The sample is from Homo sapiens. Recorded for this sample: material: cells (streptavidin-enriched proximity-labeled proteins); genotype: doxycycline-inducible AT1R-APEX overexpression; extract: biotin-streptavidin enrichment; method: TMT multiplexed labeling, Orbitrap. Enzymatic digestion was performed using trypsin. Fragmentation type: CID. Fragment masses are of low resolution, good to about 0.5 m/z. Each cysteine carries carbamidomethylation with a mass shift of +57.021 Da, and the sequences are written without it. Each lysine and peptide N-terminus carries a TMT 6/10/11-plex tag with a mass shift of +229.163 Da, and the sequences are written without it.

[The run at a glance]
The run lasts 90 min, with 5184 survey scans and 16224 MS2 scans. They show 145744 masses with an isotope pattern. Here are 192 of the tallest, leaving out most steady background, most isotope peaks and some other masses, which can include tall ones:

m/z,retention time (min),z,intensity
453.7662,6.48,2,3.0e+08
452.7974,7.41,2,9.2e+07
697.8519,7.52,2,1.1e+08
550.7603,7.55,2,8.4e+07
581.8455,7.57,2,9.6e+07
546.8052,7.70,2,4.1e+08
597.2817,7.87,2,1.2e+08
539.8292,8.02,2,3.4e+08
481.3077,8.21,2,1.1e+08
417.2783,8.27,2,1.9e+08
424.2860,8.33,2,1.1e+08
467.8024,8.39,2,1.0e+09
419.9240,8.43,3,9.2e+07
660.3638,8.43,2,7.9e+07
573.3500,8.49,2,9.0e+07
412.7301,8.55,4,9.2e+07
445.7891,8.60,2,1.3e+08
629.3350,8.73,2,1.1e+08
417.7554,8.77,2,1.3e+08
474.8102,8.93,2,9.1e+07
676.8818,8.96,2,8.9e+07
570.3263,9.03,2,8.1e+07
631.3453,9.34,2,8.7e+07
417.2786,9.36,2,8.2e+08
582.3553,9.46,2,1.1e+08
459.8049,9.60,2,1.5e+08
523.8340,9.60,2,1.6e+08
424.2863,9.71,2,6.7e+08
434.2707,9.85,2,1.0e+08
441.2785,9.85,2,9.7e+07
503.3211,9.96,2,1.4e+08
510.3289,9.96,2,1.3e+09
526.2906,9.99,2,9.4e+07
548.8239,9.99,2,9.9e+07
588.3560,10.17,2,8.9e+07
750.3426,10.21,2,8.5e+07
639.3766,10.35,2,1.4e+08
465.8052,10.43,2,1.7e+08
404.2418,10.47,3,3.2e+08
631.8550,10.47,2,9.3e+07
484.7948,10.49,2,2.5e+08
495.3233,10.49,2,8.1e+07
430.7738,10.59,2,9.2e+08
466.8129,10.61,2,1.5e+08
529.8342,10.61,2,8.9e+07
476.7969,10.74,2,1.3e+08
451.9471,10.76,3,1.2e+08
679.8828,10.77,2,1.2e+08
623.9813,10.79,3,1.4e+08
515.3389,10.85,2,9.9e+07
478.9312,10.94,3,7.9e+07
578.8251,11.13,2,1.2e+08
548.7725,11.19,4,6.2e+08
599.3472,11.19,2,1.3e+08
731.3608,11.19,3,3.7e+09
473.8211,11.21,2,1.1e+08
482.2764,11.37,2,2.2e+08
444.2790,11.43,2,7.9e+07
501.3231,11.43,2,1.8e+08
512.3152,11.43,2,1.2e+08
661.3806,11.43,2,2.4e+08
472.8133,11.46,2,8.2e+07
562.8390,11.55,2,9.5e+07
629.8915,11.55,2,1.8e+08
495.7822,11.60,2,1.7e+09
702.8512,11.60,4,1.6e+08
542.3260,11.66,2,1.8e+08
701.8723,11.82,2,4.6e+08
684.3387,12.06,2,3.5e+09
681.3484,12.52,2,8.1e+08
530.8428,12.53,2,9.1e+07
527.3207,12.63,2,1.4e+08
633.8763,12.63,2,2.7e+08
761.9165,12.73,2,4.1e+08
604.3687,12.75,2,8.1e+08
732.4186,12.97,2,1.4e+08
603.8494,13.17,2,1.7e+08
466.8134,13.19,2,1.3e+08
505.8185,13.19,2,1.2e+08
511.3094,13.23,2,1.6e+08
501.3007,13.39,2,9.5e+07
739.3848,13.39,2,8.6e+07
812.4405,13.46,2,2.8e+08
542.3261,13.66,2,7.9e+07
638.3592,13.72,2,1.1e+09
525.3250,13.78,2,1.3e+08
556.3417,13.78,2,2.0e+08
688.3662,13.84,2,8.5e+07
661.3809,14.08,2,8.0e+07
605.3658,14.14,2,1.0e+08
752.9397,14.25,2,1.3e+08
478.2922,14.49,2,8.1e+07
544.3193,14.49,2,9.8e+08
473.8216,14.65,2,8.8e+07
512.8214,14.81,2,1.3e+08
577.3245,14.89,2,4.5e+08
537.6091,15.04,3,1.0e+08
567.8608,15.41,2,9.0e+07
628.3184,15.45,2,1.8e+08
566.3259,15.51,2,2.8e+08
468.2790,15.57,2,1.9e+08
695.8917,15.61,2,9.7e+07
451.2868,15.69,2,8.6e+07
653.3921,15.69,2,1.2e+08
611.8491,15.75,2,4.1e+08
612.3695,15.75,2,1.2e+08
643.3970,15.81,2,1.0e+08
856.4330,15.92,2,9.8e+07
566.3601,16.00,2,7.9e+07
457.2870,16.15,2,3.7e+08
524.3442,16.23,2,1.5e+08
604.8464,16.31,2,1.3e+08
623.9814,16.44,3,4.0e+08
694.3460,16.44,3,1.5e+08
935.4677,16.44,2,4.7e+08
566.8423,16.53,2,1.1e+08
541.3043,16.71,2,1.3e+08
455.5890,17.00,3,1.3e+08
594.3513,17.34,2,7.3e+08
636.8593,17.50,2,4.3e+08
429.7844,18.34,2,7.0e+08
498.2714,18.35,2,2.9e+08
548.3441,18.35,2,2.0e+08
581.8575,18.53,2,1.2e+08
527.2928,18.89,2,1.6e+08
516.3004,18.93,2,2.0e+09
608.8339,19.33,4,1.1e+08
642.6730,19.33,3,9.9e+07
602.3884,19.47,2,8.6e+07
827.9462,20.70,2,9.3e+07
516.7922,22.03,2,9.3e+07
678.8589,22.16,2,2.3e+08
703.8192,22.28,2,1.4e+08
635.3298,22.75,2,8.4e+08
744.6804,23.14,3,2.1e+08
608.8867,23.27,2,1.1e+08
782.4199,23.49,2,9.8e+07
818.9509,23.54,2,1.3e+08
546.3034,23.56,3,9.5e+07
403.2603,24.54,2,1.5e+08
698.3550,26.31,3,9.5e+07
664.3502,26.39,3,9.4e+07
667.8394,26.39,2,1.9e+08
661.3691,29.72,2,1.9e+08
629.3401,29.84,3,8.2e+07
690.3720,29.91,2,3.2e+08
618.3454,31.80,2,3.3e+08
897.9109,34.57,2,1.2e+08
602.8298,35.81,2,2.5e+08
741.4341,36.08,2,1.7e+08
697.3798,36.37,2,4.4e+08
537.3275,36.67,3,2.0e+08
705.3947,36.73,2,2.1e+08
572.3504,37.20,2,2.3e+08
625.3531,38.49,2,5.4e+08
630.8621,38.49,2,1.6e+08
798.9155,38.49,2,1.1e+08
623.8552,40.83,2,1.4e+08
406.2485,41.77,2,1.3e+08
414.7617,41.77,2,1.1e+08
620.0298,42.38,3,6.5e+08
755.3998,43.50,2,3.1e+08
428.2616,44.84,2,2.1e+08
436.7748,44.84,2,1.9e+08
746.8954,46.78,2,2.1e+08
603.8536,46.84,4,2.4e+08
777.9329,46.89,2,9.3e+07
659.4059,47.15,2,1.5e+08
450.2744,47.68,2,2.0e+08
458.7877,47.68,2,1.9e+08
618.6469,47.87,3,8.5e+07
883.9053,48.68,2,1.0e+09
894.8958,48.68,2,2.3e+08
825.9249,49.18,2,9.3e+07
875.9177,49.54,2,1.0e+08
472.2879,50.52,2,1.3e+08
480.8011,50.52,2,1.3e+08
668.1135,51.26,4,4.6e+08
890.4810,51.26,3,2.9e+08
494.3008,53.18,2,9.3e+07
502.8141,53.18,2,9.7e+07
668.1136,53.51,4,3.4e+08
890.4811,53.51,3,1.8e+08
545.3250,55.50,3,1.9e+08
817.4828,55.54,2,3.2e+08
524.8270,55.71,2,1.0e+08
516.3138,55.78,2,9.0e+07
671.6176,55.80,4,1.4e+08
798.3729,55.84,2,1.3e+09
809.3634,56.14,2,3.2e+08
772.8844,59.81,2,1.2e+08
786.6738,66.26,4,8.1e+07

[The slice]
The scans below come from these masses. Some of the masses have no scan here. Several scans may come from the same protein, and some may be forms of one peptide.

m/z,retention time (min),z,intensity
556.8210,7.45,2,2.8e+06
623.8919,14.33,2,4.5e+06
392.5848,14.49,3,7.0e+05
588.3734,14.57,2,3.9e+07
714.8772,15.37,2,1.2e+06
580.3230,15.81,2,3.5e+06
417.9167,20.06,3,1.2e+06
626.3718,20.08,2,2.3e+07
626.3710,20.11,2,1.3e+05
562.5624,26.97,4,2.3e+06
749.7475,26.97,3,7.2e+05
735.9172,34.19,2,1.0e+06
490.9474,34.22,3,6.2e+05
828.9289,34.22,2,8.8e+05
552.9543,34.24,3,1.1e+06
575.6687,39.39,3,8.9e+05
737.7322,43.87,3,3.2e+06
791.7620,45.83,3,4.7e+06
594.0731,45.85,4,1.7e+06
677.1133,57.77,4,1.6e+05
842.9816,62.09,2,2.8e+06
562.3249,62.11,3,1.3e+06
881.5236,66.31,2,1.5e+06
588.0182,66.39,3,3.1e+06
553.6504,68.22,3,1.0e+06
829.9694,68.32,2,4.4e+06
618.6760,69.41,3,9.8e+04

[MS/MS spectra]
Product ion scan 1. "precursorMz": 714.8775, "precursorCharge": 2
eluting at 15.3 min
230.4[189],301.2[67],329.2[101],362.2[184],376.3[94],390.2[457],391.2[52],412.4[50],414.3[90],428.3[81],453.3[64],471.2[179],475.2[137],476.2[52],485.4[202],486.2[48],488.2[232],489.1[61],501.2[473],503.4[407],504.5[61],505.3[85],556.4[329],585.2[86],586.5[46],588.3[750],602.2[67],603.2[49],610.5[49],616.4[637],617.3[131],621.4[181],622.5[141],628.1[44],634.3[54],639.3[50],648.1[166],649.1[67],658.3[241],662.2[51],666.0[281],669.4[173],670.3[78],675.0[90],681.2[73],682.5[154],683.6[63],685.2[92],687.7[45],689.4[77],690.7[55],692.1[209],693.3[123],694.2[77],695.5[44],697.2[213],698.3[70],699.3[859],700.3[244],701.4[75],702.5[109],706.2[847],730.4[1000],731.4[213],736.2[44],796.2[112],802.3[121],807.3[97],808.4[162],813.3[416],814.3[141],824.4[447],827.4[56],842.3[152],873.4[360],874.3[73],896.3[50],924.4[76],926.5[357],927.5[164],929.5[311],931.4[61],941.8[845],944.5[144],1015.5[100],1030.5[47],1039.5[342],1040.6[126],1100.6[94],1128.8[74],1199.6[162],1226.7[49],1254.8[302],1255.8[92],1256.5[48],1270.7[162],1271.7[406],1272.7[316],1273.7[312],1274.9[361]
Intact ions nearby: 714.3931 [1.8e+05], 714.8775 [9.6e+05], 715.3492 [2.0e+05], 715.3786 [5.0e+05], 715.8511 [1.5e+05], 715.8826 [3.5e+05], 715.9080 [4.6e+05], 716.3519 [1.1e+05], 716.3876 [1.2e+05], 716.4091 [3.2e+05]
Matched peaks:
| m/z | ion |
|---|---|
| 488.2 | y4 |
| 602.2 | y5 |
| 699.3 | y6 |
| 813.3 | y7 |
| 926.5 | y8 |
| 1039.5 | y9 |
| 390.2 | b1 |
| 503.4 | b2 |
| 616.4 | b3 |
| 730.4 | b4 |
| 827.4 | b5 |
| 1254.8 | b9 |
| 471.2 | y4-NH3 |
| 585.2 | y5-NH3 |
| 681.2 | y6-H2O |
| 485.4 | b2-H2O |
| 924.4 | b6-NH3 |
| 362.2 | a1 |
| 475.2 | a2 |
| 588.3 | a3 |
| 702.5 | a4 |
| 706.2 | precursor-H2O++ |
| 486.2 | b2-H2O M+1 |
| 489.1 | y4 M+1 |
| 504.5 | b2 M+1 |
| 617.3 | b3 M+1 |
| 700.3 | y6 M+1 |
| 731.4 | b4 M+1 |
| 814.3 | y7 M+1 |
| 927.5 | y8 M+1 |
| 1040.6 | y9 M+1 |
| 1255.8 | b9 M+1 |
Ranked matches:
* CLLNPNPSER	almost certain, 99%
Source protein: Inactive tyrosine-protein kinase PEAK1 (PEAK1, Q9H792)

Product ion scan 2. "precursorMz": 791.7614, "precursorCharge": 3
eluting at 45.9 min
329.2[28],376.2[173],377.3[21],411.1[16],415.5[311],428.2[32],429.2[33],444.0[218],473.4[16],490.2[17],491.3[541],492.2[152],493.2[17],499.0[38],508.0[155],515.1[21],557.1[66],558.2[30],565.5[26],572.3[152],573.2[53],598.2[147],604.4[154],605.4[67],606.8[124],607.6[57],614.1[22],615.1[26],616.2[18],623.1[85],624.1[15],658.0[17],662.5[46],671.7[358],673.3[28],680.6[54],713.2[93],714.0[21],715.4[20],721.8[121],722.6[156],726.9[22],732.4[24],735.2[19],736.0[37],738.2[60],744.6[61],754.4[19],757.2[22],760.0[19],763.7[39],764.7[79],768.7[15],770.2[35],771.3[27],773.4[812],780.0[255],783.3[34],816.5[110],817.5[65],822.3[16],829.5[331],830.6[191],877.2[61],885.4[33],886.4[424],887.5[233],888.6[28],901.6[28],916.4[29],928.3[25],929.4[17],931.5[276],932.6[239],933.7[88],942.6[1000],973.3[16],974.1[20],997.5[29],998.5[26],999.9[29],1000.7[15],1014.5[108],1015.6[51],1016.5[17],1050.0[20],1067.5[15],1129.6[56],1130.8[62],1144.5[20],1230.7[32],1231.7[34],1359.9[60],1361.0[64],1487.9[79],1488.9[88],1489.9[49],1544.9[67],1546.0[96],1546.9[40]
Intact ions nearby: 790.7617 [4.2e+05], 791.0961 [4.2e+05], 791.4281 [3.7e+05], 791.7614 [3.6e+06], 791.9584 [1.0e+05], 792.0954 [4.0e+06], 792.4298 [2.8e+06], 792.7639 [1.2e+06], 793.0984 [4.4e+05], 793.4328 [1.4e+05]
Matched peaks:
| m/z | ion |
|---|---|
| 376.2 | y1 |
| 491.3 | y2 |
| 604.4 | y3 |
| 732.4 | y4 |
| 829.5 | y5 |
| 415.5 | y5++ |
| 886.4 | y6 |
| 444.0 | y6++ |
| 1014.5 | y7 |
| 508.0 | y7++ |
| 623.1 | y9++ |
| 673.3 | y10++ |
| 721.8 | y11++ |
| 901.6 | y14++ |
| 329.2 | b1 |
| 428.2 | b2 |
| 572.3 | b4 |
| 816.5 | b6 |
| 931.5 | b7 |
| 1129.6 | b9 |
| 565.5 | b9++ |
| 1230.7 | b10 |
| 773.4 | b13++ |
| 715.4 | y4-NH3 |
| 997.5 | y7-NH3 |
| 606.8 | b10-H2O++ |
| 671.7 | b11-H2O++ |
| 377.3 | y1 M+1 |
| 492.2 | y2 M+1 |
| 573.2 | b4 M+1 |
| 605.4 | y3 M+1 |
| 817.5 | b6 M+1 |
| 830.6 | y5 M+1 |
| 887.5 | y6 M+1 |
| 1015.6 | y7 M+1 |
Ranked matches:
* VVGSPFDPTTEQGPQIDK	almost certain, 99%
Source protein: Retinal dehydrogenase 2 (ALDH1A2, O94788)

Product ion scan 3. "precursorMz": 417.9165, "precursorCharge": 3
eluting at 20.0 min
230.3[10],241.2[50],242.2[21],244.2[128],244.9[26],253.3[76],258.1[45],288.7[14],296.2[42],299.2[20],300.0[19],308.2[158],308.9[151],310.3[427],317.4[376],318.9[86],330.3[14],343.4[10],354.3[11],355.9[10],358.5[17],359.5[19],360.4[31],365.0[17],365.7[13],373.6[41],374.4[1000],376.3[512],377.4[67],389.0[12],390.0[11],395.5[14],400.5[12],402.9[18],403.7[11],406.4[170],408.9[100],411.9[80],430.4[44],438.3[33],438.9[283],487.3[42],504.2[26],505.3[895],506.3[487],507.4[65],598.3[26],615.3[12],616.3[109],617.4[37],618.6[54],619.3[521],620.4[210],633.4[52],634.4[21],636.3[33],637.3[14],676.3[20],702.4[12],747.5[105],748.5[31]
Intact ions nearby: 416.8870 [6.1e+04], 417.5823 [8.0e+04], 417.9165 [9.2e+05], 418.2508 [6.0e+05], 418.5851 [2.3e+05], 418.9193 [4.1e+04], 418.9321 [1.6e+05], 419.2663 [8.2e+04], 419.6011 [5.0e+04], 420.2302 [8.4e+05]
Matched peaks:
| m/z | ion |
|---|---|
| 376.3 | y1 |
| 505.3 | y2 |
| 618.6 | y3 |
| 438.3 | y6++ |
| 747.5 | b5 |
| 374.4 | b5++ |
| 487.3 | y2-H2O |
| 308.9 | b4-H2O++ |
| 748.5 | b5 M+1 |
Ranked matches:
* FAEGLEK	highly likely, 95%
Source protein: Rho GTPase-activating protein 45 (ARHGAP45, Q92619)

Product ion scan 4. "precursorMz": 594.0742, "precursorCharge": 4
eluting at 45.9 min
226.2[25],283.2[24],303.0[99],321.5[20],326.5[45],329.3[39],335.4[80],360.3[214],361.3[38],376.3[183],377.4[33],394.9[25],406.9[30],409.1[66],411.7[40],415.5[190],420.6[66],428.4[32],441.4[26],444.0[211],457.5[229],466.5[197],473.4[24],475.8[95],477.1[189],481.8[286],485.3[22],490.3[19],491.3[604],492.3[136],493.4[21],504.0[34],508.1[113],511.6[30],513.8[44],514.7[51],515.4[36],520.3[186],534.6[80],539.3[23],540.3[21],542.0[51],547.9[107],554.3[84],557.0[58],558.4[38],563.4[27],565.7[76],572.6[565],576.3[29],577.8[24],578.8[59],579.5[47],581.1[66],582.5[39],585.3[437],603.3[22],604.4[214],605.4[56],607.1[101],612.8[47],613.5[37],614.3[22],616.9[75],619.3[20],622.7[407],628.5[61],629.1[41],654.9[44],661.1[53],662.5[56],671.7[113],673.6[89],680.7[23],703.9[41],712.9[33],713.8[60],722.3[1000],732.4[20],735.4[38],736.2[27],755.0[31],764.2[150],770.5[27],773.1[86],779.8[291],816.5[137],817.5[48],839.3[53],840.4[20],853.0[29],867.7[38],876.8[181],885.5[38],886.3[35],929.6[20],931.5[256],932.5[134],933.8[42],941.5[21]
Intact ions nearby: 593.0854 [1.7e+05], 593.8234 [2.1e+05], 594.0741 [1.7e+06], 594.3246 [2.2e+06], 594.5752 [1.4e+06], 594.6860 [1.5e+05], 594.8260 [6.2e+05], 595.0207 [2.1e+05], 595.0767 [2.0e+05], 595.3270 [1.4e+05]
The same neutral mass as scan 2, in a different charge state and at about the same time. The peaks in common include that scan's y2, y3, y5++, y6++, y7++, y9++, y10++ and y11++.
Matched peaks:
| m/z | ion |
|---|---|
| 376.3 | y1 |
| 491.3 | y2 |
| 604.4 | y3 |
| 303.0 | y3++ |
| 415.5 | y5++ |
| 444.0 | y6++ |
| 508.1 | y7++ |
| 572.6 | y8++ |
| 622.7 | y9++ |
| 673.6 | y10++ |
| 722.3 | y11++ |
| 779.8 | y12++ |
| 329.3 | b1 |
| 428.4 | b2 |
| 485.3 | b3 |
| 335.4 | b5++ |
| 816.5 | b6 |
| 931.5 | b7 |
| 773.1 | b13++ |
| 554.3 | b4-H2O |
| 377.4 | y1 M+1 |
| 492.3 | y2 M+1 |
| 605.4 | y3 M+1 |
| 817.5 | b6 M+1 |
| 932.5 | b7 M+1 |
Ranked matches:
* VVGSPFDPTTEQGPQIDK	almost certain, 99%
Source protein: Retinal dehydrogenase 2 (ALDH1A2, O94788)

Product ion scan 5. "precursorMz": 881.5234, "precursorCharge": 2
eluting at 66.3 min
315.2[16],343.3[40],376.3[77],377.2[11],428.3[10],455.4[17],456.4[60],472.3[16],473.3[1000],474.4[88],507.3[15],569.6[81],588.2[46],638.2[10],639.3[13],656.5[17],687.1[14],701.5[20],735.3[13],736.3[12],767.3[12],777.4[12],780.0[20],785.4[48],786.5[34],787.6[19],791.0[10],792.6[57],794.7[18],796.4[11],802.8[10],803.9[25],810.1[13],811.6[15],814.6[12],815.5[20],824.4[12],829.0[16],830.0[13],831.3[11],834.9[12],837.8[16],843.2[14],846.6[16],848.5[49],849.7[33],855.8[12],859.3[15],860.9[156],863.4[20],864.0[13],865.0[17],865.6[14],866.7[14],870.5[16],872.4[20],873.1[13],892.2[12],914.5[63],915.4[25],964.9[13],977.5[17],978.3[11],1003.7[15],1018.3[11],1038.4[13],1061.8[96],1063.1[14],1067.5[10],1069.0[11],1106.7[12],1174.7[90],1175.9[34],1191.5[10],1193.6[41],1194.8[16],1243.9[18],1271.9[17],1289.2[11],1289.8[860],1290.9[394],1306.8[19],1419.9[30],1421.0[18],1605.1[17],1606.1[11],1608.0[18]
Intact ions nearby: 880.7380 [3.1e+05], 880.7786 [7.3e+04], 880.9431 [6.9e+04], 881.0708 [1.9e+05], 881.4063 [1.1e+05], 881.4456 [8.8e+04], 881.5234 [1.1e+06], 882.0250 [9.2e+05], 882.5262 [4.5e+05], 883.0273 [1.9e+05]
Matched peaks:
| m/z | ion |
|---|---|
| 376.3 | y1 |
| 473.3 | y2 |
| 588.2 | y3 |
| 701.5 | y4 |
| 848.5 | y5 |
| 1193.6 | y8 |
| 1419.9 | y10 |
| 343.3 | b1 |
| 569.6 | b3 |
| 785.4 | b5 |
| 914.5 | b6 |
| 1061.8 | b7 |
| 1174.7 | b8 |
| 1289.8 | b9 |
| 872.4 | precursor-H2O++ |
| 377.2 | y1 M+1 |
| 474.4 | y2 M+1 |
| 915.4 | b6 M+1 |
| 1175.9 | b8 M+1 |
| 1194.8 | y8 M+1 |
| 1290.9 | b9 M+1 |
| 1421.0 | y10 M+1 |
Ranked matches:
* IILSEEFIDPK	almost certain, 99%
Source protein: Vang-like protein 1 (VANGL1, Q8TAA9)

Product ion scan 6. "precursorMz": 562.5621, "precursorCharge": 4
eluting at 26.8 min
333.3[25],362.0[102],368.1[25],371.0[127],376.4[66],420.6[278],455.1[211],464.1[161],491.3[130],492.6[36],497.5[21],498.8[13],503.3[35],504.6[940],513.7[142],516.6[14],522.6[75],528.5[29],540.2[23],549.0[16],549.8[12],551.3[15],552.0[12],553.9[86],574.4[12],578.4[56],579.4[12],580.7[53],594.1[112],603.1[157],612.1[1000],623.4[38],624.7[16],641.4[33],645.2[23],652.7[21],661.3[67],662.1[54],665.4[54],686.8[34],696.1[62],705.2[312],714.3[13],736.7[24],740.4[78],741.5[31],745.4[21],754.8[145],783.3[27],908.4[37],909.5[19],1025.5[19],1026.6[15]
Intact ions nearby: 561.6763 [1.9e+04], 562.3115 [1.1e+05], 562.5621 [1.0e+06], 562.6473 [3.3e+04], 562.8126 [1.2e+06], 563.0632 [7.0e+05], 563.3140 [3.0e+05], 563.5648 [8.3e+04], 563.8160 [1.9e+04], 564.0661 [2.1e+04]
Matched peaks:
| m/z | ion |
|---|---|
| 376.4 | y1 |
| 491.3 | y2 |
| 578.4 | y3 |
| 665.4 | y4 |
| 333.3 | y4++ |
| 612.1 | y10++ |
| 661.3 | y11++ |
| 705.2 | y12++ |
| 754.8 | y13++ |
| 497.5 | b3 |
| 641.4 | b5 |
| 740.4 | b6 |
| 371.0 | b6++ |
| 513.7 | b9++ |
| 603.1 | y10-H2O++ |
| 745.4 | y13-H2O++ |
| 623.4 | b5-H2O |
| 504.6 | b9-H2O++ |
| 579.4 | y3 M+1 |
| 741.5 | b6 M+1 |
Ranked matches:
* APVGSVVSVPSQSSASSDK	almost certain, 99%
Source protein: Arf-GAP domain and FG repeat-containing protein 1 (AGFG1, P52594)

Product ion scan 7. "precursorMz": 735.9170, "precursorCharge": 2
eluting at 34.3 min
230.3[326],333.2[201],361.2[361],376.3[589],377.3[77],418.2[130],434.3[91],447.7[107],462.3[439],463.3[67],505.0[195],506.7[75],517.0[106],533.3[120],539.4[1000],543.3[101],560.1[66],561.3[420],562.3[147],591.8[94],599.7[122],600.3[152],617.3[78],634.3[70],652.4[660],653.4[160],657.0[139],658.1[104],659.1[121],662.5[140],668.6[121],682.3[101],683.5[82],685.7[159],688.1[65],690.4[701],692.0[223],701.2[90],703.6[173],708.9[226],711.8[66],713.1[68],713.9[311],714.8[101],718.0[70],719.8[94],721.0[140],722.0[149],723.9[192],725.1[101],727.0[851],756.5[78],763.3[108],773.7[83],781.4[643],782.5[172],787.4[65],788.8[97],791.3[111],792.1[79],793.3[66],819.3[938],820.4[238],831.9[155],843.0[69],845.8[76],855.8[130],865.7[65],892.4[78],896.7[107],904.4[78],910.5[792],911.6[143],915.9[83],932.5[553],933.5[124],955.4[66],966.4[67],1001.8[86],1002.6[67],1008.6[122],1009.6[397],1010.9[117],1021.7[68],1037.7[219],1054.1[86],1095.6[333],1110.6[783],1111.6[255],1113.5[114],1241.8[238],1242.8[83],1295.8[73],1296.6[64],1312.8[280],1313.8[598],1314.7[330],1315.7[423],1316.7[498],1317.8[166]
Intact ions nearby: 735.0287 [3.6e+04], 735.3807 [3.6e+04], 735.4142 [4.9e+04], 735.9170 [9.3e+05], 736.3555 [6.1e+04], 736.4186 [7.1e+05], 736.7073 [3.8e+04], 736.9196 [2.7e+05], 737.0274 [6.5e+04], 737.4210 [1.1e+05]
Matched peaks:
| m/z | ion |
|---|---|
| 376.3 | y1 |
| 539.4 | y2 |
| 652.4 | y3 |
| 781.4 | y4 |
| 910.5 | y5 |
| 1009.6 | y6 |
| 1110.6 | y7 |
| 361.2 | b1 |
| 462.3 | b2 |
| 561.3 | b3 |
| 690.4 | b4 |
| 819.3 | b5 |
| 932.5 | b6 |
| 1095.6 | b7 |
| 543.3 | b3-H2O |
| 333.2 | a1 |
| 434.3 | a2 |
| 533.3 | a3 |
| 727.0 | precursor-H2O++ |
| 377.3 | y1 M+1 |
| 463.3 | b2 M+1 |
| 562.3 | b3 M+1 |
| 653.4 | y3 M+1 |
| 782.5 | y4 M+1 |
| 820.4 | b5 M+1 |
| 911.6 | y5 M+1 |
| 933.5 | b6 M+1 |
| 1111.6 | y7 M+1 |
Ranked matches:
* MTVEEIYK	almost certain, 99%
Source protein: Flotillin-1 (FLOT1, O75955)

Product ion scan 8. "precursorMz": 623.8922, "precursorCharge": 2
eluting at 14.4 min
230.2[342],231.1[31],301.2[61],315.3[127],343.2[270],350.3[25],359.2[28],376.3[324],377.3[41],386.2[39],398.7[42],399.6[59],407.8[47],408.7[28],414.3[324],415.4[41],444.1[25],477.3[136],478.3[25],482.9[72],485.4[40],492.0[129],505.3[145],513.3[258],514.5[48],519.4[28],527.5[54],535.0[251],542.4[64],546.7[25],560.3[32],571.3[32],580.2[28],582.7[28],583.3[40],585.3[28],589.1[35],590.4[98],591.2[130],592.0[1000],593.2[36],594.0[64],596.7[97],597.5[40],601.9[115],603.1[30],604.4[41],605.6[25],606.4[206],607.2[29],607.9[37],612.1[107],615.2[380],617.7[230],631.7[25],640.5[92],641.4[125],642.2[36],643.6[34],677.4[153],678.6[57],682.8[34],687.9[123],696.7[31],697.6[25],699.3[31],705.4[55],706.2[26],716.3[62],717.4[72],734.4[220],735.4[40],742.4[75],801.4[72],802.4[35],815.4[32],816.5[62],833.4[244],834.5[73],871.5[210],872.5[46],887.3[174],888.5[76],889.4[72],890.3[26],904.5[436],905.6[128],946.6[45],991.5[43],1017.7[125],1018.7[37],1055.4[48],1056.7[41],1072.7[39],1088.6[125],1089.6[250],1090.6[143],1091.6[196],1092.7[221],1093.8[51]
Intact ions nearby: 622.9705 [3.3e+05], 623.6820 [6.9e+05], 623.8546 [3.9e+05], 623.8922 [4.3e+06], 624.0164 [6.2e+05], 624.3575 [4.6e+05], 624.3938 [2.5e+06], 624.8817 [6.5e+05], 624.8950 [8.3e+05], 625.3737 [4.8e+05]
Matched peaks:
| m/z | ion |
|---|---|
| 376.3 | y1 |
| 505.3 | y2 |
| 606.4 | y3 |
| 734.4 | y4 |
| 833.4 | y5 |
| 904.5 | y6 |
| 343.2 | b1 |
| 414.3 | b2 |
| 513.3 | b3 |
| 641.4 | b4 |
| 742.4 | b5 |
| 871.5 | b6 |
| 717.4 | y4-NH3 |
| 816.5 | y5-NH3 |
| 315.3 | a1 |
| 386.2 | a2 |
| 485.4 | a3 |
| 615.2 | precursor-H2O++ |
| 377.3 | y1 M+1 |
| 415.4 | b2 M+1 |
| 514.5 | b3 M+1 |
| 642.2 | b4 M+1 |
| 735.4 | y4 M+1 |
| 834.5 | y5 M+1 |
| 872.5 | b6 M+1 |
| 905.6 | y6 M+1 |
Ranked matches:
* IAVQTEK	almost certain, 99%
Source protein: Inactive tyrosine-protein kinase PEAK1 (PEAK1, Q9H792)

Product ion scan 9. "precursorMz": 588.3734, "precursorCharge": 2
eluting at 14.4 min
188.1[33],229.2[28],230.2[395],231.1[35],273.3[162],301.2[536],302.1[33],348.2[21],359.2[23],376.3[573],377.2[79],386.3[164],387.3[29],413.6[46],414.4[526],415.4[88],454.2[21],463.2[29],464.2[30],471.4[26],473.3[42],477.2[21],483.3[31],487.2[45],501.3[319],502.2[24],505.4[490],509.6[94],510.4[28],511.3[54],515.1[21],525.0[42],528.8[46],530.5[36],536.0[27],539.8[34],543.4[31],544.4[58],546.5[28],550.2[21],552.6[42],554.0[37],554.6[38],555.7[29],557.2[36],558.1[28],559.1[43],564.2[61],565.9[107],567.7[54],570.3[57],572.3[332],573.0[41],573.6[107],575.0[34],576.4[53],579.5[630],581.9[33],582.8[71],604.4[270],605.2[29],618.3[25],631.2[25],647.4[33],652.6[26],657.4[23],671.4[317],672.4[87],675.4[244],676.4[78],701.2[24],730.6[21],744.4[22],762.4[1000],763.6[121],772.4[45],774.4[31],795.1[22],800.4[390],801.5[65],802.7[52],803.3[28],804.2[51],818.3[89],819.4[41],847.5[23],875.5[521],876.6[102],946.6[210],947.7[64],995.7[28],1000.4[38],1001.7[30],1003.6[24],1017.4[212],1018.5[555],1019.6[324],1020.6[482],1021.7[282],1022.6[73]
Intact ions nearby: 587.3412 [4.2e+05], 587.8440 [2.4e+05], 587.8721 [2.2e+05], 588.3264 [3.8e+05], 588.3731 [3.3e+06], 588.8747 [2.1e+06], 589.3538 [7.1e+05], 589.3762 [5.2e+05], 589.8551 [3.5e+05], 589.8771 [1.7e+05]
Matched peaks:
| m/z | ion |
|---|---|
| 376.3 | y1 |
| 505.4 | y2 |
| 604.4 | y3 |
| 675.4 | y4 |
| 762.4 | y5 |
| 875.5 | y6 |
| 301.2 | b1 |
| 414.4 | b2 |
| 501.3 | b3 |
| 572.3 | b4 |
| 671.4 | b5 |
| 800.4 | b6 |
| 359.2 | y1-NH3 |
| 657.4 | y4-H2O |
| 744.4 | y5-H2O |
| 483.3 | b3-H2O |
| 273.3 | a1 |
| 386.3 | a2 |
| 473.3 | a3 |
| 579.5 | precursor-H2O++ |
| 377.2 | y1 M+1 |
| 415.4 | b2 M+1 |
| 502.2 | b3 M+1 |
| 605.2 | y3 M+1 |
| 672.4 | b5 M+1 |
| 676.4 | y4 M+1 |
| 763.6 | y5 M+1 |
| 801.5 | b6 M+1 |
| 876.6 | y6 M+1 |
Ranked matches:
* AISAVEK	almost certain, 99%
Source protein: Separin (ESPL1, Q14674)

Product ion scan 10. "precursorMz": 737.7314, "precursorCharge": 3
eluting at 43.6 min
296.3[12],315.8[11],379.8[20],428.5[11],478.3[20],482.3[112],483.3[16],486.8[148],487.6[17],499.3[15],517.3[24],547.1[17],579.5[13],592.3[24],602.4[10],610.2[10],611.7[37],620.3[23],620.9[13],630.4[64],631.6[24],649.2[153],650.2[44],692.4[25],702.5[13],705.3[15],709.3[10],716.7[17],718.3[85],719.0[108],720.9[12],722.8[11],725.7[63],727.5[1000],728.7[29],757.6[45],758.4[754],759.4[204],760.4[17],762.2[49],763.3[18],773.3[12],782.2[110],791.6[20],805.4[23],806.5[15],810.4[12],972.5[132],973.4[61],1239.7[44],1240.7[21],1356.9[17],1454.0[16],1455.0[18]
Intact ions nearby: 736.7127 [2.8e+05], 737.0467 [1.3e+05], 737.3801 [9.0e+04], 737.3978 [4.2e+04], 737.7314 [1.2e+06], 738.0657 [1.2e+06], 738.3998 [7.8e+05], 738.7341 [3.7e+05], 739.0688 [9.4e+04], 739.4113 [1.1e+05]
Matched peaks:
| m/z | ion |
|---|---|
| 592.3 | y5 |
| 649.2 | y6 |
| 762.2 | y7 |
| 972.5 | y9 |
| 486.8 | y9++ |
| 727.5 | y14++ |
| 791.6 | y15++ |
| 517.3 | b3 |
| 758.4 | b5 |
| 1239.7 | b10 |
| 620.3 | b10++ |
| 725.7 | b12++ |
| 718.3 | y14-H2O++ |
| 719.0 | y14-NH3++ |
| 782.2 | b13++ or y15-H2O++ |
| 650.2 | y6 M+1 |
| 759.4 | b5 M+1 |
| 763.3 | y7 M+1 |
| 973.4 | y9 M+1 |
| 1240.7 | b10 M+1 |
Ranked matches:
* SVTIQPPTGEPLLGNDSTR	almost certain, 99%
Source protein: Vang-like protein 1 (VANGL1, Q8TAA9)

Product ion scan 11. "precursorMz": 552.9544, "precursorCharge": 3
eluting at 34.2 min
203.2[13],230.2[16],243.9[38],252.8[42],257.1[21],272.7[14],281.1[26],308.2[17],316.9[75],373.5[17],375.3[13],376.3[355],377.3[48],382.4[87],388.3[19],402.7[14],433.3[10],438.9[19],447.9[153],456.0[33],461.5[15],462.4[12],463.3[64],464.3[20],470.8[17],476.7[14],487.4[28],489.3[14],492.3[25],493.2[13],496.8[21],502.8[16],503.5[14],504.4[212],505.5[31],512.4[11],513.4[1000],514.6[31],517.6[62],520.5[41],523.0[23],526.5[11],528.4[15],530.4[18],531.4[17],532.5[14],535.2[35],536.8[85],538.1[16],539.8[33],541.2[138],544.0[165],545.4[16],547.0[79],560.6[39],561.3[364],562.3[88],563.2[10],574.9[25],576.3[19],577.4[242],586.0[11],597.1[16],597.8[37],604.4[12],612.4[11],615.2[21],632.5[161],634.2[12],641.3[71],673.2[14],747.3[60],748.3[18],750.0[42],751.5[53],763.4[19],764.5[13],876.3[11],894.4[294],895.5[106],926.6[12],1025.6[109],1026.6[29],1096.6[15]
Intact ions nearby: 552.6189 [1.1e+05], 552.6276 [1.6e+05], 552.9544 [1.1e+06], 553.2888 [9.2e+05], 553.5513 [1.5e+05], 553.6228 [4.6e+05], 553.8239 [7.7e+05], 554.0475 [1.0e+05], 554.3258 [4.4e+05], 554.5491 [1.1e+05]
Matched peaks:
| m/z | ion |
|---|---|
| 376.3 | y1 |
| 504.4 | y2 |
| 252.8 | y2++ |
| 561.3 | y3 |
| 632.5 | y4 |
| 316.9 | y4++ |
| 382.4 | y5++ |
| 456.0 | y6++ |
| 747.3 | b4 |
| 894.4 | b5 |
| 447.9 | b5++ |
| 1025.6 | b6 |
| 513.4 | b6++ |
| 577.4 | b8++ |
| 641.3 | b9++ |
| 487.4 | y2-NH3 |
| 539.8 | b7-H2O++ |
| 377.3 | y1 M+1 |
| 505.5 | y2 M+1 |
| 562.3 | y3 M+1 |
| 748.3 | b4 M+1 |
| 895.5 | b5 M+1 |
| 1026.6 | b6 M+1 |
Ranked matches:
* CEDLFMAGQK	almost certain, 99%
Source protein: Inactive tyrosine-protein kinase PEAK1 (PEAK1, Q9H792)

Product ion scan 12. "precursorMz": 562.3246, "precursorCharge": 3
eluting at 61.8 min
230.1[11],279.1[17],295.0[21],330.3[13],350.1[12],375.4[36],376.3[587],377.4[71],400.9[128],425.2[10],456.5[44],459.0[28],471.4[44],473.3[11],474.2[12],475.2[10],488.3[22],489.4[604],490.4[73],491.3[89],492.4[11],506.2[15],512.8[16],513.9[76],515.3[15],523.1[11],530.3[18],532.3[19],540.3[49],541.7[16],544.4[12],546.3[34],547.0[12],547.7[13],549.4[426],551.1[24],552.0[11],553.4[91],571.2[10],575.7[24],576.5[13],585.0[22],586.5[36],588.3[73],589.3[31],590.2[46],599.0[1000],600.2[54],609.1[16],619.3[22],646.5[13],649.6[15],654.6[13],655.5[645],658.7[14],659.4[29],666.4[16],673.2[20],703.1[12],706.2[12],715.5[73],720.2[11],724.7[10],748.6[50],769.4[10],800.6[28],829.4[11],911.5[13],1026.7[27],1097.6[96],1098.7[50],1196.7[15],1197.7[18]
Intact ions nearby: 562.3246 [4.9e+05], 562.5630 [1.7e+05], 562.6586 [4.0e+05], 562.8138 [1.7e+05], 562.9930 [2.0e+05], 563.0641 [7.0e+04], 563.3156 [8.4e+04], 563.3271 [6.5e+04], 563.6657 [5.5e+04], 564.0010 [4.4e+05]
Matched peaks:
| m/z | ion |
|---|---|
| 376.3 | y1 |
| 489.4 | y2 |
| 588.3 | y3 |
| 295.0 | y3++ |
| 659.4 | y4 |
| 619.3 | b3 |
| 748.6 | b4 |
| 456.5 | b5++ |
| 1026.7 | b6 |
| 513.9 | b6++ |
| 1097.6 | b7 |
| 549.4 | b7++ |
| 655.5 | b9++ |
| 471.4 | y2-H2O |
| 540.3 | b7-H2O++ |
| 589.3 | y3 M+1 |
| 1098.7 | b7 M+1 |
Ranked matches:
* FLEEYDAVLK	almost certain, 99%
Source protein: Zinc transporter ZIP10 (SLC39A10, Q9ULF5)

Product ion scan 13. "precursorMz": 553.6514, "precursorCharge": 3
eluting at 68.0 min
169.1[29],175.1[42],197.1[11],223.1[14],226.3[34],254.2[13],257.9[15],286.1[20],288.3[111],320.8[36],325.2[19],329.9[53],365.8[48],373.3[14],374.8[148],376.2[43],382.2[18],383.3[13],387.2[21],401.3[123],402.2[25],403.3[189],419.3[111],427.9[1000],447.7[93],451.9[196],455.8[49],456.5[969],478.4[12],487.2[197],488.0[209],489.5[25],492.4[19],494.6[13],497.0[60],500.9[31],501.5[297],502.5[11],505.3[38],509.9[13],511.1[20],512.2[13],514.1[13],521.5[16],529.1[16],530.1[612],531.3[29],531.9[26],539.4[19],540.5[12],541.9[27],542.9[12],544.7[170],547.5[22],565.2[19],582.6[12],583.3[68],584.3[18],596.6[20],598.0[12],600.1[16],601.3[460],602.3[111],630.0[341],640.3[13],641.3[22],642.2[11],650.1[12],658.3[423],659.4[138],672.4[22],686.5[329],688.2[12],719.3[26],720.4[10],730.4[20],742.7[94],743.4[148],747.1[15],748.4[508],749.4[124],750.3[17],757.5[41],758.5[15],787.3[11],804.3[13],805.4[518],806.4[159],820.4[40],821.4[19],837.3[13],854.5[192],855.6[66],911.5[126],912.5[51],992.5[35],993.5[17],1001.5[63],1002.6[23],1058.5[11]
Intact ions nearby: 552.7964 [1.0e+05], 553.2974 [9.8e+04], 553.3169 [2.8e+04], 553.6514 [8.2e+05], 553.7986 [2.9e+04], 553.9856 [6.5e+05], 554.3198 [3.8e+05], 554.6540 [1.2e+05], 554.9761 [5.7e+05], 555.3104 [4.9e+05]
Matched peaks:
| m/z | ion |
|---|---|
| 175.1 | y1 |
| 288.3 | y2 |
| 401.3 | y3 |
| 658.3 | y5 |
| 329.9 | y5++ |
| 757.5 | y6 |
| 854.5 | y7 |
| 427.9 | y7++ |
| 911.5 | y8 |
| 456.5 | y8++ |
| 601.3 | b3 |
| 748.4 | b4 |
| 374.8 | b4++ |
| 805.4 | b5 |
| 403.3 | b5++ |
| 451.9 | b6++ |
| 1001.5 | b7 |
| 501.5 | b7++ |
| 630.0 | b9++ |
| 686.5 | b10++ |
| 743.4 | b11++ |
| 641.3 | y5-NH3 |
| 583.3 | b3-H2O |
| 447.7 | y8-NH3++ or y8-H2O++ |
| 530.1 | y9++ or y4 |
| 402.2 | y3 M+1 |
| 584.3 | b3-H2O M+1 |
| 602.3 | b3 M+1 |
| 642.2 | y5-NH3 M+1 |
| 659.4 | y5 M+1 |
| 749.4 | b4 M+1 |
| 758.5 | y6 M+1 |
| 806.4 | b5 M+1 |
| 855.6 | y7 M+1 |
| 912.5 | y8 M+1 |
| 1002.6 | b7 M+1 |
Ranked matches:
* EEIFGPVQEILR	almost certain, 99%
Source protein: Retinal dehydrogenase 2 (ALDH1A2, O94788)

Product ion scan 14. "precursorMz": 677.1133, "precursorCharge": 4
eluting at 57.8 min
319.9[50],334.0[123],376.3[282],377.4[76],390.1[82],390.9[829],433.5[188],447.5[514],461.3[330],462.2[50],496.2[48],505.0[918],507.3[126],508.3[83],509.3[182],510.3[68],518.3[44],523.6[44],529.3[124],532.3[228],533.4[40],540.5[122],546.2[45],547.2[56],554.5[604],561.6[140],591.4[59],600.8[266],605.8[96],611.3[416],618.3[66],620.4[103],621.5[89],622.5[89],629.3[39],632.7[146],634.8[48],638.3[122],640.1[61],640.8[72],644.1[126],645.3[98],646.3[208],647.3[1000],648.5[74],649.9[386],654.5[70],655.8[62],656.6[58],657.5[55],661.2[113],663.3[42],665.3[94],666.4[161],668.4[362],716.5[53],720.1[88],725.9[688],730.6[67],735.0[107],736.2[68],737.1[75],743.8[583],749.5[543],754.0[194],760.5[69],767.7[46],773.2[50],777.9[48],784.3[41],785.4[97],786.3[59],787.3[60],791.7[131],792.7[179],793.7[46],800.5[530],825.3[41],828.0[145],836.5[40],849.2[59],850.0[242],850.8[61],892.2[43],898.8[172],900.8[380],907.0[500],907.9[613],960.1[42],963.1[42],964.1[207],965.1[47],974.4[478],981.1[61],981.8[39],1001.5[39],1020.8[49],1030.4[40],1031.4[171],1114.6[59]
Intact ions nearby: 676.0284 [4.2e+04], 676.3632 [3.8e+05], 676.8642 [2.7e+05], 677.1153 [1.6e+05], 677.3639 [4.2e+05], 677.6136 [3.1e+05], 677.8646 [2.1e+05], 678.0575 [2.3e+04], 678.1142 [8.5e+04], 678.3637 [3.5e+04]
Matched peaks:
| m/z | ion |
|---|---|
| 376.3 | y1 |
| 518.3 | y3 |
| 661.2 | y10++ |
| 907.0 | y14++ |
| 529.3 | b3 |
| 666.4 | b4 |
| 334.0 | b4++ |
| 390.9 | b5++ |
| 561.6 | b8++ |
| 907.9 | b14++ |
| 981.1 | b15++ |
| 447.5 | y2 or b6++ |
| 377.4 | y1 M+1 |
Ranked matches:
* LGEHNIEVLEGNEQFINAAK + a sodium ion in place of a proton (+21.982 Da) (site open)	highly likely, 90%
Source protein: Serine protease 1 (PRSS1, P07477) (or a close relative)

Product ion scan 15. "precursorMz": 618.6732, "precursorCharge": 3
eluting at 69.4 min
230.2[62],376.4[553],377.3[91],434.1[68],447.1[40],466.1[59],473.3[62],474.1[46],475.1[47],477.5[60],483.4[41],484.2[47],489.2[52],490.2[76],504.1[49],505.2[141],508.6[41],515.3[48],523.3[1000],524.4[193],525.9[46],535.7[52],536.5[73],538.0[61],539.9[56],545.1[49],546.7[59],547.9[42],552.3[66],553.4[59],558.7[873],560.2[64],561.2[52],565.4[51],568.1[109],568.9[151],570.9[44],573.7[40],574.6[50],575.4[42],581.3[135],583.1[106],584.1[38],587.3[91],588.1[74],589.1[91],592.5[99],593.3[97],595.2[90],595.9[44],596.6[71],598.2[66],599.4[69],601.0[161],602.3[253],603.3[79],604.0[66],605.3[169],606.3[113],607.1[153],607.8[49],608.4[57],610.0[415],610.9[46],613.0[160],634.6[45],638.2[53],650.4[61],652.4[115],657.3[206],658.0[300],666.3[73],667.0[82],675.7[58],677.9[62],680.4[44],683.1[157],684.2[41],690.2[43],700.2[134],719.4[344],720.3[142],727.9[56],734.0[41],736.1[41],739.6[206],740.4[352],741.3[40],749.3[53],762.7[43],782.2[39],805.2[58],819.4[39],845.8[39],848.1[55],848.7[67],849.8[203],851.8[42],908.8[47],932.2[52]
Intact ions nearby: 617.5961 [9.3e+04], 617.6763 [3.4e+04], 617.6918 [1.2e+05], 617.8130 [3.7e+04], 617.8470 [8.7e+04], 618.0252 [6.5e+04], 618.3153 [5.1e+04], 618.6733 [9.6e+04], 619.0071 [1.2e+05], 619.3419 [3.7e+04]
Matched peaks:
| m/z | ion |
|---|---|
| 376.4 | y1 |
| 523.3 | y2 |
| 652.4 | y3 |
| 739.6 | y4 |
| 719.4 | b4 |
| 558.7 | b8++ |
| 602.3 | b9++ |
| 613.0 | precursor-H2O+++ |
| 377.3 | y1 M+1 |
| 524.4 | y2 M+1 |
| 720.3 | b4 M+1 |
Ranked matches:
* NDFIPDLASEFK	almost certain, 99%
Source protein: Centrosomal P4.1-associated protein (CPAP, Q9HC77)

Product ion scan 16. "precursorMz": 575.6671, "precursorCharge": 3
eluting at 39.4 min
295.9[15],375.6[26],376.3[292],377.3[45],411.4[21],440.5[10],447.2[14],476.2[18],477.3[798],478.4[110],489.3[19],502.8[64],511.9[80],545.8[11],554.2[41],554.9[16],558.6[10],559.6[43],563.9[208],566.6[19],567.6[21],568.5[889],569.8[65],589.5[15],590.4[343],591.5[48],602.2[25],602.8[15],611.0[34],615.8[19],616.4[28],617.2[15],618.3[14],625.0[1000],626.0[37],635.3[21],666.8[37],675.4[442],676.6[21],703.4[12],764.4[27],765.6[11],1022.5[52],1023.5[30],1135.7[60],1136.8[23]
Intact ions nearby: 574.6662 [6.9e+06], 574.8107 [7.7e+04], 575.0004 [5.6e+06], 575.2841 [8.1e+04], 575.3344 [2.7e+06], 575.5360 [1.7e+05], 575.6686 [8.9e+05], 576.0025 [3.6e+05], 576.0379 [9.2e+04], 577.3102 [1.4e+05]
Matched peaks:
| m/z | ion |
|---|---|
| 376.3 | y1 |
| 477.3 | y2 |
| 590.4 | y3 |
| 635.3 | b3 |
| 764.4 | b4 |
| 411.4 | b5++ |
| 1022.5 | b7 |
| 511.9 | b7++ |
| 1135.7 | b8 |
| 568.5 | b8++ |
| 625.0 | b9++ |
| 675.4 | b10++ |
| 502.8 | b7-H2O++ |
| 569.8 | precursor-H2O+++ |
| 377.3 | y1 M+1 |
| 478.4 | y2 M+1 |
| 591.5 | y3 M+1 |
| 1023.5 | b7 M+1 |
| 1136.8 | b8 M+1 |
Ranked matches:
* EYLEGSNLITK	almost certain, 99%
Source protein: SLIT-ROBO Rho GTPase-activating protein 1 (SRGAP1, Q7Z6B7)

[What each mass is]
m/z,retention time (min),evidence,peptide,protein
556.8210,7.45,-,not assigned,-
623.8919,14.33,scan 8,IAVQTEK,PEAK1
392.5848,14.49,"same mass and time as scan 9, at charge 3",AISAVEK,ESPL1
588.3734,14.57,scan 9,AISAVEK,ESPL1
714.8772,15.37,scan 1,CLLNPNPSER,PEAK1
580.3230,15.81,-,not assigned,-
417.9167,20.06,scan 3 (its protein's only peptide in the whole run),FAEGLEK,ARHGAP45 (rests on one peptide)
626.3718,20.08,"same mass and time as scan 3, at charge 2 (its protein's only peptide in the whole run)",FAEGLEK,ARHGAP45 (rests on one peptide)
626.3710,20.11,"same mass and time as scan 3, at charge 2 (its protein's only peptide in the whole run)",FAEGLEK,ARHGAP45 (rests on one peptide)
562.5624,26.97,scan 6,APVGSVVSVPSQSSASSDK,AGFG1
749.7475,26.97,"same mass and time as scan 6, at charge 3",APVGSVVSVPSQSSASSDK,AGFG1
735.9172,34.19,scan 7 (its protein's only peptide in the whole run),MTVEEIYK,FLOT1 (rests on one peptide)
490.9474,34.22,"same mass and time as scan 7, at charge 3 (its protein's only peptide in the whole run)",MTVEEIYK,FLOT1 (rests on one peptide)
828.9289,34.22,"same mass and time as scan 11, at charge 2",CEDLFMAGQK,PEAK1
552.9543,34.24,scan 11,CEDLFMAGQK,PEAK1
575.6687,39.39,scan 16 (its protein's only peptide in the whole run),EYLEGSNLITK,SRGAP1 (rests on one peptide)
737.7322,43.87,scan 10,SVTIQPPTGEPLLGNDSTR,VANGL1
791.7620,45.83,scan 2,VVGSPFDPTTEQGPQIDK,ALDH1A2
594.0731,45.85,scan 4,VVGSPFDPTTEQGPQIDK,ALDH1A2
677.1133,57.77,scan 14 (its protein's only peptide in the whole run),LGEHNIEVLEGNEQFINAAK with a sodium ion in place of a proton (+21.982 Da) (unlocalised),PRSS1 (or a close relative) (rests on one peptide)
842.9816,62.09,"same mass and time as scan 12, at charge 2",FLEEYDAVLK,SLC39A10
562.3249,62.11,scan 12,FLEEYDAVLK,SLC39A10
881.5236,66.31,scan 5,IILSEEFIDPK,VANGL1
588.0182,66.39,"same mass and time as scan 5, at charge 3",IILSEEFIDPK,VANGL1
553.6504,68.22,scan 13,EEIFGPVQEILR,ALDH1A2
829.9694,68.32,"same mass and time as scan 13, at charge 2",EEIFGPVQEILR,ALDH1A2
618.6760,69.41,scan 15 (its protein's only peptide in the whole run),NDFIPDLASEFK,CPAP (rests on one peptide)

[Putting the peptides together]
- Scans 1, 8 and 11: 3 peptides of Inactive tyrosine-protein kinase PEAK1 (PEAK1, Q9H792). These scans cover residues 428-434, 1305-1314 and 1644-1653 of its 1746 residues.
- Scans 2, 4 and 13: 2 peptides of Retinal dehydrogenase 2 (ALDH1A2, O94788). These scans cover residues 348-365 and 416-427 of its 518 residues.
- Scans 5 and 10: 2 peptides of Vang-like protein 1 (VANGL1, Q8TAA9). These scans cover residues 45-63 and 500-510 of its 524 residues.